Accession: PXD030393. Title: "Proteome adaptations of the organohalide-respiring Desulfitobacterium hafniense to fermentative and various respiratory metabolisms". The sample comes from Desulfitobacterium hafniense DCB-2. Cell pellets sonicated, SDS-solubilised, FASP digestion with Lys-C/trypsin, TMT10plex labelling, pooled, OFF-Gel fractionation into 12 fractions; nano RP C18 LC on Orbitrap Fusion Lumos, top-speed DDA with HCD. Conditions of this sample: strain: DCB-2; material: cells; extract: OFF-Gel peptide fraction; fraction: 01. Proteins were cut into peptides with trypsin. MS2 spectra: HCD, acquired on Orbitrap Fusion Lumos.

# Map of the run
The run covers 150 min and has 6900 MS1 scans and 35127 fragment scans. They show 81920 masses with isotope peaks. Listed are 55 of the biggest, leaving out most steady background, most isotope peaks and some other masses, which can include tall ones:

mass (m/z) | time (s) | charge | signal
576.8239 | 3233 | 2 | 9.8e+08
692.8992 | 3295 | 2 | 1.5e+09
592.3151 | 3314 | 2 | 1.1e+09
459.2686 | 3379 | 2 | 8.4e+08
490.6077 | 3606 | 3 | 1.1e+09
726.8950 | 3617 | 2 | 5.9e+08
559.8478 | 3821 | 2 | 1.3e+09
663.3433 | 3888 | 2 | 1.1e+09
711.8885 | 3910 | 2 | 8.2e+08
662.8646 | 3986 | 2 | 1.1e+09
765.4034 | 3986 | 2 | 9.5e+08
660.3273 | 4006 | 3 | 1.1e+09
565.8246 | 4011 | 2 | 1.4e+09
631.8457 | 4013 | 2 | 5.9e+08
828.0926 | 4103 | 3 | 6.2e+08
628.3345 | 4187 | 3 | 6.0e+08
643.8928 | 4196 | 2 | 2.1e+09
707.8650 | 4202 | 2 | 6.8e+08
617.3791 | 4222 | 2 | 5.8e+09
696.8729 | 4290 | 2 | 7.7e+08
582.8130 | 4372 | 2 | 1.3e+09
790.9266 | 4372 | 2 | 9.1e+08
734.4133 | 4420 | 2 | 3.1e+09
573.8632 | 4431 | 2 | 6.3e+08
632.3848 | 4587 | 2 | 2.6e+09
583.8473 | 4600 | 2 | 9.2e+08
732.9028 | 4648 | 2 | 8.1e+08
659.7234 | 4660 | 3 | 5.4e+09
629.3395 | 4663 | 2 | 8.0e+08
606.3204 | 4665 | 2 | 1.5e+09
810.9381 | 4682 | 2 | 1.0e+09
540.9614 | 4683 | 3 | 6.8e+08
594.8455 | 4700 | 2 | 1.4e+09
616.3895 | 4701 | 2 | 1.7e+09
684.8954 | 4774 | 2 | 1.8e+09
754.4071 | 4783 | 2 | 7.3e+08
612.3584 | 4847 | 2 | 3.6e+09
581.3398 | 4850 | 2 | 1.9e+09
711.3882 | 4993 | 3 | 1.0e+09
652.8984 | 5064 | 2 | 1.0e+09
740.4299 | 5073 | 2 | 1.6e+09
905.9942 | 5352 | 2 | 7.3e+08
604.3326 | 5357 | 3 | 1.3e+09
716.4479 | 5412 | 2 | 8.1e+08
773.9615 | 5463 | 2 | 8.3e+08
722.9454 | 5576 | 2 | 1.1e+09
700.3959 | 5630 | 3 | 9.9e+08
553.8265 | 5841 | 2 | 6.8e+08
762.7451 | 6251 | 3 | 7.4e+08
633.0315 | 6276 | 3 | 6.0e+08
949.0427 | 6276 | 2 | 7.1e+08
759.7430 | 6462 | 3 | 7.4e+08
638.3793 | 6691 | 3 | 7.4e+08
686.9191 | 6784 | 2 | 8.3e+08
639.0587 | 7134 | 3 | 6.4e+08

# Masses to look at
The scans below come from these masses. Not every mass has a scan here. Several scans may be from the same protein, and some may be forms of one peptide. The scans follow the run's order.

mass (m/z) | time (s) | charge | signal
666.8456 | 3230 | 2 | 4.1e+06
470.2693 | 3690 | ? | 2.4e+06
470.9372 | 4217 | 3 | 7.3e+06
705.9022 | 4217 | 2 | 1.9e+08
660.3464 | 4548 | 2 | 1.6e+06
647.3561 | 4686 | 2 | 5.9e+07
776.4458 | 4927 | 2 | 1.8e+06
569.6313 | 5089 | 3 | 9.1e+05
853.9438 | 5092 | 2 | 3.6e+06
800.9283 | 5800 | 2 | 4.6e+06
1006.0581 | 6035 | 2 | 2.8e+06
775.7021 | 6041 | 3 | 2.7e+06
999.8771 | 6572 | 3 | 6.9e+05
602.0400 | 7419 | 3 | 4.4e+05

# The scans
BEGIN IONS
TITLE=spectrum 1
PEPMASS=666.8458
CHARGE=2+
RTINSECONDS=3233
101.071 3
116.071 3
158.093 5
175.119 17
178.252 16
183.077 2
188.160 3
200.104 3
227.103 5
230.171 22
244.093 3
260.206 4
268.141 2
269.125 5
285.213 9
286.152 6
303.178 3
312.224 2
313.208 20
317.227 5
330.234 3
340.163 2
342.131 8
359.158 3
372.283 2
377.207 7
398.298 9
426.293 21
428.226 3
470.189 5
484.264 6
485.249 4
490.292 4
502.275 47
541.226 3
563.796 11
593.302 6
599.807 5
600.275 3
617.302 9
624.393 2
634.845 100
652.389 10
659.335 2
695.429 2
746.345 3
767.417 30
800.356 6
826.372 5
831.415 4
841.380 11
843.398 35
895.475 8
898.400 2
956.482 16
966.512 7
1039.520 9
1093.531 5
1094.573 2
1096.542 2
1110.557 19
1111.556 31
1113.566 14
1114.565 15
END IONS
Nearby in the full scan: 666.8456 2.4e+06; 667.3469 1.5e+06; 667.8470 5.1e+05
Ions assigned:
- y1 +R, 175.119
- y2 +Q, 303.178
- y4 +QA, 502.275
- y5 +D, 617.302
- y6 +E, 746.345
- y7 +P, 843.398
- y8 +L, 956.482
- b1 +[TMT6plex]-M[Oxidation], 377.207
- b2 +L, 490.292
- b5 +PED, 831.415
- y1-NH3, 158.093
- y2-NH3, 286.152
- y4-H2O, 484.264
- y4-NH3, 485.249
- y5-NH3, 600.275
- y7-NH3, 826.372
- b2-CH4SO, 426.293
- b4-CH4SO, 652.389
- b5-CH4SO, 767.417
- b6-CH4SO, 895.475
- b7-CH4SO, 966.512
- b8-CH4SO, 1094.573
- p-CH4SO^2+, 634.845
- int PED, 342.131
- int PEDQ, 470.189
- int PEDQA, 541.226
- Imm-Q, 101.071
- tag ion, 230.171
Putative peptide: [TMT6plex]-M[Oxidation]LPEDQAQR [99%]
From: HD superfamily metal-dependent phosphohydrolase (Dhaf_3216, B8G1I3)

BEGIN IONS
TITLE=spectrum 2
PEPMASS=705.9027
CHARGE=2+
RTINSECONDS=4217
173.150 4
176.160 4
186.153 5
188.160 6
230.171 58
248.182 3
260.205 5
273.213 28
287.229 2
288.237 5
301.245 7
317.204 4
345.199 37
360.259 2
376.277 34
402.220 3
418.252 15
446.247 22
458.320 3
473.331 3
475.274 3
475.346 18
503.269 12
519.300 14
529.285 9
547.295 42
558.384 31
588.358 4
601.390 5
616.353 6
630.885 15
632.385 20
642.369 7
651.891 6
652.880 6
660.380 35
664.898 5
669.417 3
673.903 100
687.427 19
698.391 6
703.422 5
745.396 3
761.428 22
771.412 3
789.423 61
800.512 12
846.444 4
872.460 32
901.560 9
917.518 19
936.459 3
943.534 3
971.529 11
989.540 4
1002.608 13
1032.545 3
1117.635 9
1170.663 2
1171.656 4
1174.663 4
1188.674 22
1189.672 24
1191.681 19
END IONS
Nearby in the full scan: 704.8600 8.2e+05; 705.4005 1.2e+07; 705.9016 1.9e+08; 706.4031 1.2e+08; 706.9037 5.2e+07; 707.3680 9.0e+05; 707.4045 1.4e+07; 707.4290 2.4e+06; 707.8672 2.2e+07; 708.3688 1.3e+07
Ions assigned:
- y1 +K[TMT6plex], 376.277
- y2 +V, 475.346
- b1 +[TMT6plex]-D, 345.199
- b2 +T, 446.247
- b3 +T, 547.295
- b4 +L, 660.380
- b5 +E, 789.423
- b6 +M[Oxidation], 936.459
- y2-NH3, 458.320
- y3-CH4SO, 558.384
- y4-CH4SO, 687.427
- y5-CH4SO, 800.512
- y6-CH4SO, 901.560
- y7-CH4SO, 1002.608
- b3-H2O, 529.285
- b4-H2O, 642.369
- b5-H2O, 771.412
- b6-CH4SO, 872.460
- b7-CH4SO, 971.529
- a1, 317.204
- a2, 418.252
- a3, 519.300
- a4, 632.385
- a5, 761.428
- p-CH4SO^2+, 673.903
- tag ion, 230.171
Putative peptide: [TMT6plex]-DTTLEM[Oxidation]VK[TMT6plex] [99%]
From: CheC domain protein (Dhaf_2263, B8FST3)

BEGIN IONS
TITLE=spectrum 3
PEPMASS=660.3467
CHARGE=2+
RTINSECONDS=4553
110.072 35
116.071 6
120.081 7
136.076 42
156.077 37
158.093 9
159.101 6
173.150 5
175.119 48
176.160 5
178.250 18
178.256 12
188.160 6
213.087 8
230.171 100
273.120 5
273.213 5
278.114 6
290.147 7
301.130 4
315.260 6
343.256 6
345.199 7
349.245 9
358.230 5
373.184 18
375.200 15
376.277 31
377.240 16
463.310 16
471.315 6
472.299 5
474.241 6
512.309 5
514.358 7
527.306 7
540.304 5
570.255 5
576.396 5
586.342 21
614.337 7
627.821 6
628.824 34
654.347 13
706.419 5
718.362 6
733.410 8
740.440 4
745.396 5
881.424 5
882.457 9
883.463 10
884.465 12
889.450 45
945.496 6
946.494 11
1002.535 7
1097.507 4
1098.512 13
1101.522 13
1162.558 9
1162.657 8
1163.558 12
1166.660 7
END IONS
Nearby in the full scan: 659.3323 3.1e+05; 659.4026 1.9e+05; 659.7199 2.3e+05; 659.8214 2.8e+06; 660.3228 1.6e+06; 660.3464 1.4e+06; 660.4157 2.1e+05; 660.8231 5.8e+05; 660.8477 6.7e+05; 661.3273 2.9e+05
Ions assigned:
- y1 +R, 175.119
- y3 +AE, 375.200
- b1 +[TMT6plex]-L, 343.256
- b2 +E, 472.299
- b4 +GG, 586.342
- b5 +F, 733.410
- b7 +PD, 945.496
- y1-NH3, 158.093
- y5-NH3, 570.255
- a1, 315.260
- Imm-F, 120.081
- tag ion, 230.171
Putative peptide: [TMT6plex]-LEGGFPDAER [85%]
From: RNA-binding S4 domain protein (Dhaf_4044, B8FT38)

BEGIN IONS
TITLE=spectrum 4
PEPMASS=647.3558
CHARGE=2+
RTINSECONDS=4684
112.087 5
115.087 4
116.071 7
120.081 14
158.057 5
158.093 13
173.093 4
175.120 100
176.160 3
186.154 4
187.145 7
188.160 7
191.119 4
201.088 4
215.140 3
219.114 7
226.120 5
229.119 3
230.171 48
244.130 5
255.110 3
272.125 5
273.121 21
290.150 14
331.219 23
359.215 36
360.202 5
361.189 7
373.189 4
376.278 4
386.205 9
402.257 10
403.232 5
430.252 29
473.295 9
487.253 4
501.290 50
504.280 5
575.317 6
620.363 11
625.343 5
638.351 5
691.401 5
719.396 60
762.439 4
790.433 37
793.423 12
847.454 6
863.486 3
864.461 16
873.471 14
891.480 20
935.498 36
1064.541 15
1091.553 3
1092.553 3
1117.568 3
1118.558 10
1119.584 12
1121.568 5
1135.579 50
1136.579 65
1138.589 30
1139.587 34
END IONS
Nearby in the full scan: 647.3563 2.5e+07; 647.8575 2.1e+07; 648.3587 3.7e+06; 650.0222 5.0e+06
Ions assigned:
- y1 +R, 175.120
- y2 +D, 290.150
- y3 +L, 403.232
- y4 +T, 504.280
- y5 +A, 575.317
- y7 +FA, 793.423
- y8 +A, 864.461
- y9 +A, 935.498
- b1 +[TMT6plex]-E, 359.215
- b2 +A, 430.252
- b3 +A, 501.290
- b5 +FA, 719.396
- b6 +A, 790.433
- b7 +T, 891.480
- b9 +LD, 1119.584
- y1-NH3, 158.093
- y2-NH3, 273.121
- y3-NH3, 386.205
- y4-NH3, 487.253
- b7-H2O, 873.471
- a1, 331.219
- a2, 402.257
- a3, 473.295
- a5, 691.401
- a6, 762.439
- a7, 863.486
- p-H2O^2+, 638.351
- int AT, 173.093
- int TL-CO, 187.145
- int AF-CO, 191.119
- int TL, 215.140
- int AF, 219.114
- int AAT-H2O, 226.120
- int LD, 229.119
- int AAT, 244.130
- int AAFA, 361.189
- Imm-R-NH3, 112.087
- Imm-F, 120.081
- tag ion, 230.171
Putative peptide: [TMT6plex]-EAAFAATLDR [99%]
From: HD superfamily metal-dependent phosphohydrolase (Dhaf_3216, B8G1I3)

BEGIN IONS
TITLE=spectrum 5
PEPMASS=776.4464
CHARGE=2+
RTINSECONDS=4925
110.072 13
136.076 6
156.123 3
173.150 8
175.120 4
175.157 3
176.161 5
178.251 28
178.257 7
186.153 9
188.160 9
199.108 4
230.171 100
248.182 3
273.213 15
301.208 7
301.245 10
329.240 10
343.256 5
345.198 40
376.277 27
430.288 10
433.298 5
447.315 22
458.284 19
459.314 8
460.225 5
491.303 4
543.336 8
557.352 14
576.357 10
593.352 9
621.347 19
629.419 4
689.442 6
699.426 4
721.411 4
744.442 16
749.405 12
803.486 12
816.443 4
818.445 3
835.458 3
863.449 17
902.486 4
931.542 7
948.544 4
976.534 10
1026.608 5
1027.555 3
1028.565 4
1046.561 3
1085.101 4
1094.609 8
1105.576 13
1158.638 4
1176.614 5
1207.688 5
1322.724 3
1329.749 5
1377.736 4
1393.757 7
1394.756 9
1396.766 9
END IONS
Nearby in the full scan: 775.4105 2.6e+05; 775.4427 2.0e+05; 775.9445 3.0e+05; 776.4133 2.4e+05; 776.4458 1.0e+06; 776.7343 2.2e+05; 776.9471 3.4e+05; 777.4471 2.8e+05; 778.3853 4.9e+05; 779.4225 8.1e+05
Ions assigned:
- y1 +K[TMT6plex], 376.277
- y2 +A, 447.315
- y3 +E, 576.357
- y4 +L, 689.442
- y5 +N, 803.486
- y6 +Q, 931.542
- y7 +Y, 1094.609
- y8 +L, 1207.688
- b1 +[TMT6plex]-D, 345.198
- b2 +L, 458.284
- b3 +Y, 621.347
- b4 +Q, 749.405
- b5 +N, 863.449
- b6 +L, 976.534
- b7 +E, 1105.576
- b8 +A, 1176.614
- a2, 430.288
- a3, 593.352
- a4, 721.411
- a5, 835.458
- a6, 948.544
- Imm-Y, 136.076
- tag ion, 230.171
Putative peptide: [TMT6plex]-DLYQNLEAK[TMT6plex] [99%]
From: Circadian input-output histidine kinase CikA (Dhaf_1284, B8G222)

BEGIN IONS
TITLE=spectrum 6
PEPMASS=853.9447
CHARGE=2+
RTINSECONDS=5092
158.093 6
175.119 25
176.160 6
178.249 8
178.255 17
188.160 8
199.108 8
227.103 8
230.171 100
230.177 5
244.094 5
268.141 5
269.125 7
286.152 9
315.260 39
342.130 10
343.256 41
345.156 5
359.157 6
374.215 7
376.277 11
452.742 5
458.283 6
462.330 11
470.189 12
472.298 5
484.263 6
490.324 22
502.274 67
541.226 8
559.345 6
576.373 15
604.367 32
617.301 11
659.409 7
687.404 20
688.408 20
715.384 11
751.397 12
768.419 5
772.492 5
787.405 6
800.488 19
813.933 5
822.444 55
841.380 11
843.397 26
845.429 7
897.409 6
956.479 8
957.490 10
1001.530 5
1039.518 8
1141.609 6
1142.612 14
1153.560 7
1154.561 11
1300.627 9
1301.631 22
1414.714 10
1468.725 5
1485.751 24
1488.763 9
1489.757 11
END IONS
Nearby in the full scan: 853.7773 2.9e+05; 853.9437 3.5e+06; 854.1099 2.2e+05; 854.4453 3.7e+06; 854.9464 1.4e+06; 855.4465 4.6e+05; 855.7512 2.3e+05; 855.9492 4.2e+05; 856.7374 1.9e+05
Relative to scan 1, the neutral mass is about 374.20 Da heavier. Recurring here: scan 1's y1, y4, y5, y7 and y8. Moved by the same mass: scan 1's b1 to 751.397 (b4 here).
Ions assigned:
- y1 +R, 175.119
- y3 +AQ, 374.215
- y4 +Q, 502.274
- y5 +D, 617.301
- y7 +PE, 843.397
- y8 +L, 956.479
- b1 +[TMT6plex]-L, 343.256
- b2 +F, 490.324
- b3 +N, 604.367
- b4 +M[Oxidation], 751.397
- y1-NH3, 158.093
- y2-NH3, 286.152
- y4-H2O, 484.263
- y9-CH4SO, 1039.518
- y10-CH4SO, 1153.560
- y11-CH4SO, 1300.627
- b4-CH4SO, 687.404
- b5-CH4SO, 800.488
- b8-CH4SO, 1141.609
- a1, 315.260
- a2, 462.330
- a3, 576.373
- p-NH3^2+, 845.429
- int PED, 342.130
- int PEDQ, 470.189
- int PEDQA, 541.226
- tag ion, 230.171
Putative peptide: [TMT6plex]-LFNM[Oxidation]LPEDQAQR [99%]
From: HD superfamily metal-dependent phosphohydrolase (Dhaf_3216, B8G1I3)

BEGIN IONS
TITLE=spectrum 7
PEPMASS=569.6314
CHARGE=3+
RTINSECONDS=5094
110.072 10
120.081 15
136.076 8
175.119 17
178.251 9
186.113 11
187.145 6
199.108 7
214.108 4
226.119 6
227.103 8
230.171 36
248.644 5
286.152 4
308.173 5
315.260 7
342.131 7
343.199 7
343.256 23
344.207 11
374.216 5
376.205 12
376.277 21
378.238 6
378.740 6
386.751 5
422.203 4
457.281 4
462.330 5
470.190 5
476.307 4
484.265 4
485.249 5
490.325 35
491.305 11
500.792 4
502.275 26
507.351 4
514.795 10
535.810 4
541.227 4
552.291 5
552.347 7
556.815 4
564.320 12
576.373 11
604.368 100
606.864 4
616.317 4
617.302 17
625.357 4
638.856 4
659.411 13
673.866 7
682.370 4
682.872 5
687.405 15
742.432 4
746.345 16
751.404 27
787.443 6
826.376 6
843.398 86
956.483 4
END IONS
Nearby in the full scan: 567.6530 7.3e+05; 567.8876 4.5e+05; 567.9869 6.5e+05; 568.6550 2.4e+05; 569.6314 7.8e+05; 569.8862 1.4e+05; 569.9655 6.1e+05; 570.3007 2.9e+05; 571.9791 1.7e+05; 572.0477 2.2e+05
Same neutral mass as scan 6, in a different charge state and at about the same time. Recurring here: that scan's b3, b4, y1, y3, y4, y5, y7 and y8.
Ions assigned:
- y1 +R, 175.119
- y3 +AQ, 374.216
- y4 +Q, 502.275
- y5 +D, 617.302
- y6 +E, 746.345
- y7 +P, 843.398
- y7^2+, 422.203
- y8 +L, 956.483
- b1 +[TMT6plex]-L, 343.256
- b2 +F, 490.325
- b3 +N, 604.368
- b4 +M[Oxidation], 751.404
- y2-NH3, 286.152
- y4-H2O, 484.265
- y4-NH3, 485.249
- y7-NH3, 826.376
- b4-CH4SO, 687.405
- a1, 315.260
- a2, 462.330
- a3, 576.373
- int PE-CO, 199.108
- int PE, 227.103
- int PED, 342.131
- int PEDQ, 470.190
- int PEDQA, 541.227
- Imm-F, 120.081
- tag ion, 230.171
Putative peptide: [TMT6plex]-LFNM[Oxidation]LPEDQAQR [99%]
From: HD superfamily metal-dependent phosphohydrolase (Dhaf_3216, B8G1I3)

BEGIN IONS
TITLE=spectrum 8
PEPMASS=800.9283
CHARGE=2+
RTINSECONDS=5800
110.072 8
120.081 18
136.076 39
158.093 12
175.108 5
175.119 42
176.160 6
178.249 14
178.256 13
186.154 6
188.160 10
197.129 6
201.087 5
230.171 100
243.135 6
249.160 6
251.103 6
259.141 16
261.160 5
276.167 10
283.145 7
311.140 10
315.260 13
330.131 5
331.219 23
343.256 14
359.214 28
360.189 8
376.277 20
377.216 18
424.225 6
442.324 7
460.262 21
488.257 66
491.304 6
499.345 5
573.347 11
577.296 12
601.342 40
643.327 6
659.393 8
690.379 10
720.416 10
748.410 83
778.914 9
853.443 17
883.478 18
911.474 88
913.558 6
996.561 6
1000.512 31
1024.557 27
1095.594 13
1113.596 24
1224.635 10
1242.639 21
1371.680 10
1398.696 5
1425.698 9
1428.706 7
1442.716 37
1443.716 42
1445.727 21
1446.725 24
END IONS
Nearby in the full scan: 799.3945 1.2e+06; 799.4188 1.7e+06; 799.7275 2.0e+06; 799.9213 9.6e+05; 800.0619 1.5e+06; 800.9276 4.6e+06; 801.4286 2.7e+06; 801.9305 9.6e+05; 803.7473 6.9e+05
Ions assigned:
- y1 +R, 175.119
- y2 +T, 276.167
- y3 +T, 377.216
- y5 +AE, 577.296
- y6 +I, 690.379
- y7 +Y, 853.443
- y8 +F, 1000.512
- y9 +I, 1113.596
- y10 +E, 1242.639
- b1 +[TMT6plex]-E, 359.214
- b2 +E, 488.257
- b3 +I, 601.342
- b4 +F, 748.410
- b5 +Y, 911.474
- b6 +I, 1024.557
- b7 +A, 1095.594
- b8 +E, 1224.635
- y1-NH3, 158.093
- y2-NH3, 259.141
- y3-NH3, 360.189
- a1, 331.219
- a2, 460.262
- a3, 573.347
- a4, 720.416
- a5, 883.478
- a6, 996.561
- int AE, 201.087
- int EI, 243.135
- int IF, 261.160
- int FY-CO, 283.145
- int FY, 311.140
- int IFY, 424.225
- Imm-F, 120.081
- Imm-Y, 136.076
- tag ion, 230.171
Putative peptide: [TMT6plex]-EEIFYIAETTR [99%]
From: histidine kinase (Dhaf_2790, B8FX95)

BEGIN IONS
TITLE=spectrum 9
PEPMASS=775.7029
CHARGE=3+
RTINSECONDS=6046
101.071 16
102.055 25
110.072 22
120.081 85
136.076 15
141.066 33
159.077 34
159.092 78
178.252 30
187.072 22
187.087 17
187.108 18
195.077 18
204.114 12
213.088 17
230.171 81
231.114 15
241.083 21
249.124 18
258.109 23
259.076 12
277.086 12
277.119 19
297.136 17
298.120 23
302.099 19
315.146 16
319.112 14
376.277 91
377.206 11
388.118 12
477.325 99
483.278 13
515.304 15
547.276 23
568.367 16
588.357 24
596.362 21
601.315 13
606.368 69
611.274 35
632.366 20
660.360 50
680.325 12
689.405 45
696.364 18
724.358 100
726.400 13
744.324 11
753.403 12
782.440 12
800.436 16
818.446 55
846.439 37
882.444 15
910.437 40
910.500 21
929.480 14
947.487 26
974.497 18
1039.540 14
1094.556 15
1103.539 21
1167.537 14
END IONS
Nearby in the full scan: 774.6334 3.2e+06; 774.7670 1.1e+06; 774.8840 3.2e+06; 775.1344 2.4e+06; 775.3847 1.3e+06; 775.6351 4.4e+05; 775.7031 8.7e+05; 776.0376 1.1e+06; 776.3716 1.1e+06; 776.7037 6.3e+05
Ions assigned:
- y1 +K[TMT6plex], 376.277
- y2 +T, 477.325
- y3 +E, 606.368
- y4 +M[Oxidation], 753.403
- y4^2+, 377.206
- y5 +E, 882.444
- b3 +[TMT6plex]-M[Dioxidation]MS, 611.274
- b4 +L, 724.358
- b5 +W, 910.437
- b7 +QE, 1167.537
- y3-H2O, 588.357
- y4-CH4SO, 689.405
- y5-CH4SO, 818.446
- y6-CH4SO, 947.487
- y7-CH4SO, 1094.556
- a4, 696.364
- Imm-Q, 101.071
- Imm-E, 102.055
- Imm-F, 120.081
- Imm-W, 159.092
- tag ion, 230.171
Putative peptide: [TMT6plex]-M[Dioxidation]MSLWQEFEEM[Oxidation]ETK[TMT6plex] [55%] / [TMT6plex]-MM[Dioxidation]SLWQEFEEM[Oxidation]ETK[TMT6plex] [35%]
Positional isomers that this scan does not fully resolve.
From: HD superfamily metal-dependent phosphohydrolase (Dhaf_3216, B8G1I3)

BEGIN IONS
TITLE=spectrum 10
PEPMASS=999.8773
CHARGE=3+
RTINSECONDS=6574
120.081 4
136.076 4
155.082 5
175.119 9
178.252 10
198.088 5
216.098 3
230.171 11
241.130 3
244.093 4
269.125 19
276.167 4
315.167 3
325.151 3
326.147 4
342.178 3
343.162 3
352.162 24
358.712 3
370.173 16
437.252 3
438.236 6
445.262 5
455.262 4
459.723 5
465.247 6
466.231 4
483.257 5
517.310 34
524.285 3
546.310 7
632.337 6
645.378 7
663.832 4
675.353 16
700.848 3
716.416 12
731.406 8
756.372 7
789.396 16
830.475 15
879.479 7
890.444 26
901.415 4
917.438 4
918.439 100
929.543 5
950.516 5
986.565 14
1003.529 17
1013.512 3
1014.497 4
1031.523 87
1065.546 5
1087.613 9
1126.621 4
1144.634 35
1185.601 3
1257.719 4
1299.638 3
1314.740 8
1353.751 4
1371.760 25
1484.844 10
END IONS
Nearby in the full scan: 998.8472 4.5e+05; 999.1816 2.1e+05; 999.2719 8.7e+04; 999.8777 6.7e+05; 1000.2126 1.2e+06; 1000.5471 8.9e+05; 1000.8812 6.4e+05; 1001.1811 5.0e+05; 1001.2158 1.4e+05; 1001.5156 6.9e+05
Ions assigned:
- y1 +R, 175.119
- y2 +T, 276.167
- y4 +QI, 517.310
- y5 +D, 632.337
- y6 +V, 731.406
- y7 +V, 830.475
- y8 +V, 929.543
- y9 +G, 986.565
- y10 +T, 1087.613
- y11 +G, 1144.634
- y12 +I, 1257.719
- y13 +G, 1314.740
- y14 +G, 1371.760
- y15 +I, 1484.844
- b2 +[TMT6plex]-TN, 445.262
- b3 +T, 546.310
- b4 +E, 675.353
- b5 +N, 789.396
- b6 +E, 918.439
- b7 +I, 1031.523
- b9 +PG, 1185.601
- b10 +N, 1299.638
- y11-H2O, 1126.621
- y14-H2O, 1353.751
- b6-NH3, 901.415
- b7-H2O, 1013.512
- b7-NH3, 1014.497
- a6, 890.444
- a7, 1003.529
- int PG, 155.082
- int NT-H2O, 198.088
- int NT, 216.098
- int EN, 244.093
- int PGN, 269.125
- int GTGV, 315.167
- int VDQ, 343.162
- int PGNT, 370.173
- int PGNTL, 483.257
- tag ion, 230.171
Putative peptide: [TMT6plex]-TNTENEIPGNTLIGGIGTGVVVDQITR [99%]
From: Flagellar basal body protein (Dhaf_4121, B8FTN8)

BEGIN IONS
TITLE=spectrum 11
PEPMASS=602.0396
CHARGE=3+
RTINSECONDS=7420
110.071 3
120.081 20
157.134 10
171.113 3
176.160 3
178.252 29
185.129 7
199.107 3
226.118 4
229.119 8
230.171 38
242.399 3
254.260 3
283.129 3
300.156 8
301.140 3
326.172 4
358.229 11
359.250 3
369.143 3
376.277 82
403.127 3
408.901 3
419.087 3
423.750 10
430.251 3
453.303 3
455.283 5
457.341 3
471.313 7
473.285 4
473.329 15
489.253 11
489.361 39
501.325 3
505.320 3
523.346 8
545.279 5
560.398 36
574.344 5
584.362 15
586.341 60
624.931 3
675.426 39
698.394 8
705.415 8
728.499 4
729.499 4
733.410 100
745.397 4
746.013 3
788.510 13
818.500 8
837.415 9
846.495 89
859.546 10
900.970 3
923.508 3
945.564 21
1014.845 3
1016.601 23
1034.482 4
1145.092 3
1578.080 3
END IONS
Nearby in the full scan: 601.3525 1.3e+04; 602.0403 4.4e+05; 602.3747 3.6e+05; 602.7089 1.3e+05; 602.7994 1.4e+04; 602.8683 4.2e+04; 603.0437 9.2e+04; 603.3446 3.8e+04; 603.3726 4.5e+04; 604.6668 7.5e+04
Ions assigned:
- y1 +K[TMT6plex], 376.277
- y2 +L, 489.361
- y3 +A, 560.398
- y4 +D, 675.426
- y5 +I, 788.510
- y6 +A, 859.546
- b1 +[TMT6plex]-Q, 358.229
- b2 +L, 471.313
- b3 +D, 586.341
- b4 +F, 733.410
- b5 +I, 846.495
- b6 +V, 945.564
- b7 +A, 1016.601
- y1-NH3, 359.250
- b2-H2O, 453.303
- a4, 705.415
- a5, 818.500
- int AI-CO, 157.134
- int VA, 171.113
- int AI, 185.129
- int LD, 229.119
- int AID, 300.156
- Imm-F, 120.081
- tag ion, 230.171
Putative peptide: [TMT6plex]-QLDFIVAIDALK[TMT6plex] [99%]
From: HD superfamily metal-dependent phosphohydrolase (Dhaf_3216, B8G1I3)

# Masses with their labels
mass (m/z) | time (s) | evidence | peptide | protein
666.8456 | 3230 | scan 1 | [TMT6plex]-M[Oxidation]LPEDQAQR | HD superfamily metal-dependent phosphohydrolase (B8G1I3)
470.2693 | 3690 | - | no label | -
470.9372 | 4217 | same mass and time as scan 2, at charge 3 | [TMT6plex]-DTTLEM[Oxidation]VK[TMT6plex] | CheC domain protein (B8FST3)
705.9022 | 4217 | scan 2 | [TMT6plex]-DTTLEM[Oxidation]VK[TMT6plex] | CheC domain protein (B8FST3)
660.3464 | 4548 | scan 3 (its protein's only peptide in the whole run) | [TMT6plex]-LEGGFPDAER | RNA-binding S4 domain protein (B8FT38) (rests on one peptide)
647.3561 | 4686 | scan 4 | [TMT6plex]-EAAFAATLDR | HD superfamily metal-dependent phosphohydrolase (B8G1I3)
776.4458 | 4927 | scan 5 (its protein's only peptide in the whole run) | [TMT6plex]-DLYQNLEAK[TMT6plex] | Circadian input-output histidine kinase CikA (B8G222) (rests on one peptide)
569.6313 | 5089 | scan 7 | [TMT6plex]-LFNM[Oxidation]LPEDQAQR | HD superfamily metal-dependent phosphohydrolase (B8G1I3)
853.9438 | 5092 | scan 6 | [TMT6plex]-LFNM[Oxidation]LPEDQAQR | HD superfamily metal-dependent phosphohydrolase (B8G1I3)
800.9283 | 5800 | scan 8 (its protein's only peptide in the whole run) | [TMT6plex]-EEIFYIAETTR | histidine kinase (B8FX95) (rests on one peptide)
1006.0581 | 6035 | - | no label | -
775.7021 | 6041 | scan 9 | [TMT6plex]-M[Dioxidation]MSLWQEFEEM[Oxidation]ETK[TMT6plex] (site uncertain) | HD superfamily metal-dependent phosphohydrolase (B8G1I3)
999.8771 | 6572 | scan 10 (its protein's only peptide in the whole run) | [TMT6plex]-TNTENEIPGNTLIGGIGTGVVVDQITR | Flagellar basal body protein (B8FTN8) (rests on one peptide)
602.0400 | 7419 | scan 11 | [TMT6plex]-QLDFIVAIDALK[TMT6plex] | HD superfamily metal-dependent phosphohydrolase (B8G1I3)

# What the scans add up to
- Scans 1, 4, 6, 7, 9 and 11: 5 peptides of HD superfamily metal-dependent phosphohydrolase (Dhaf_3216, B8G1I3). These scans cover residues 9-20 and 104-139 of its 197 residues.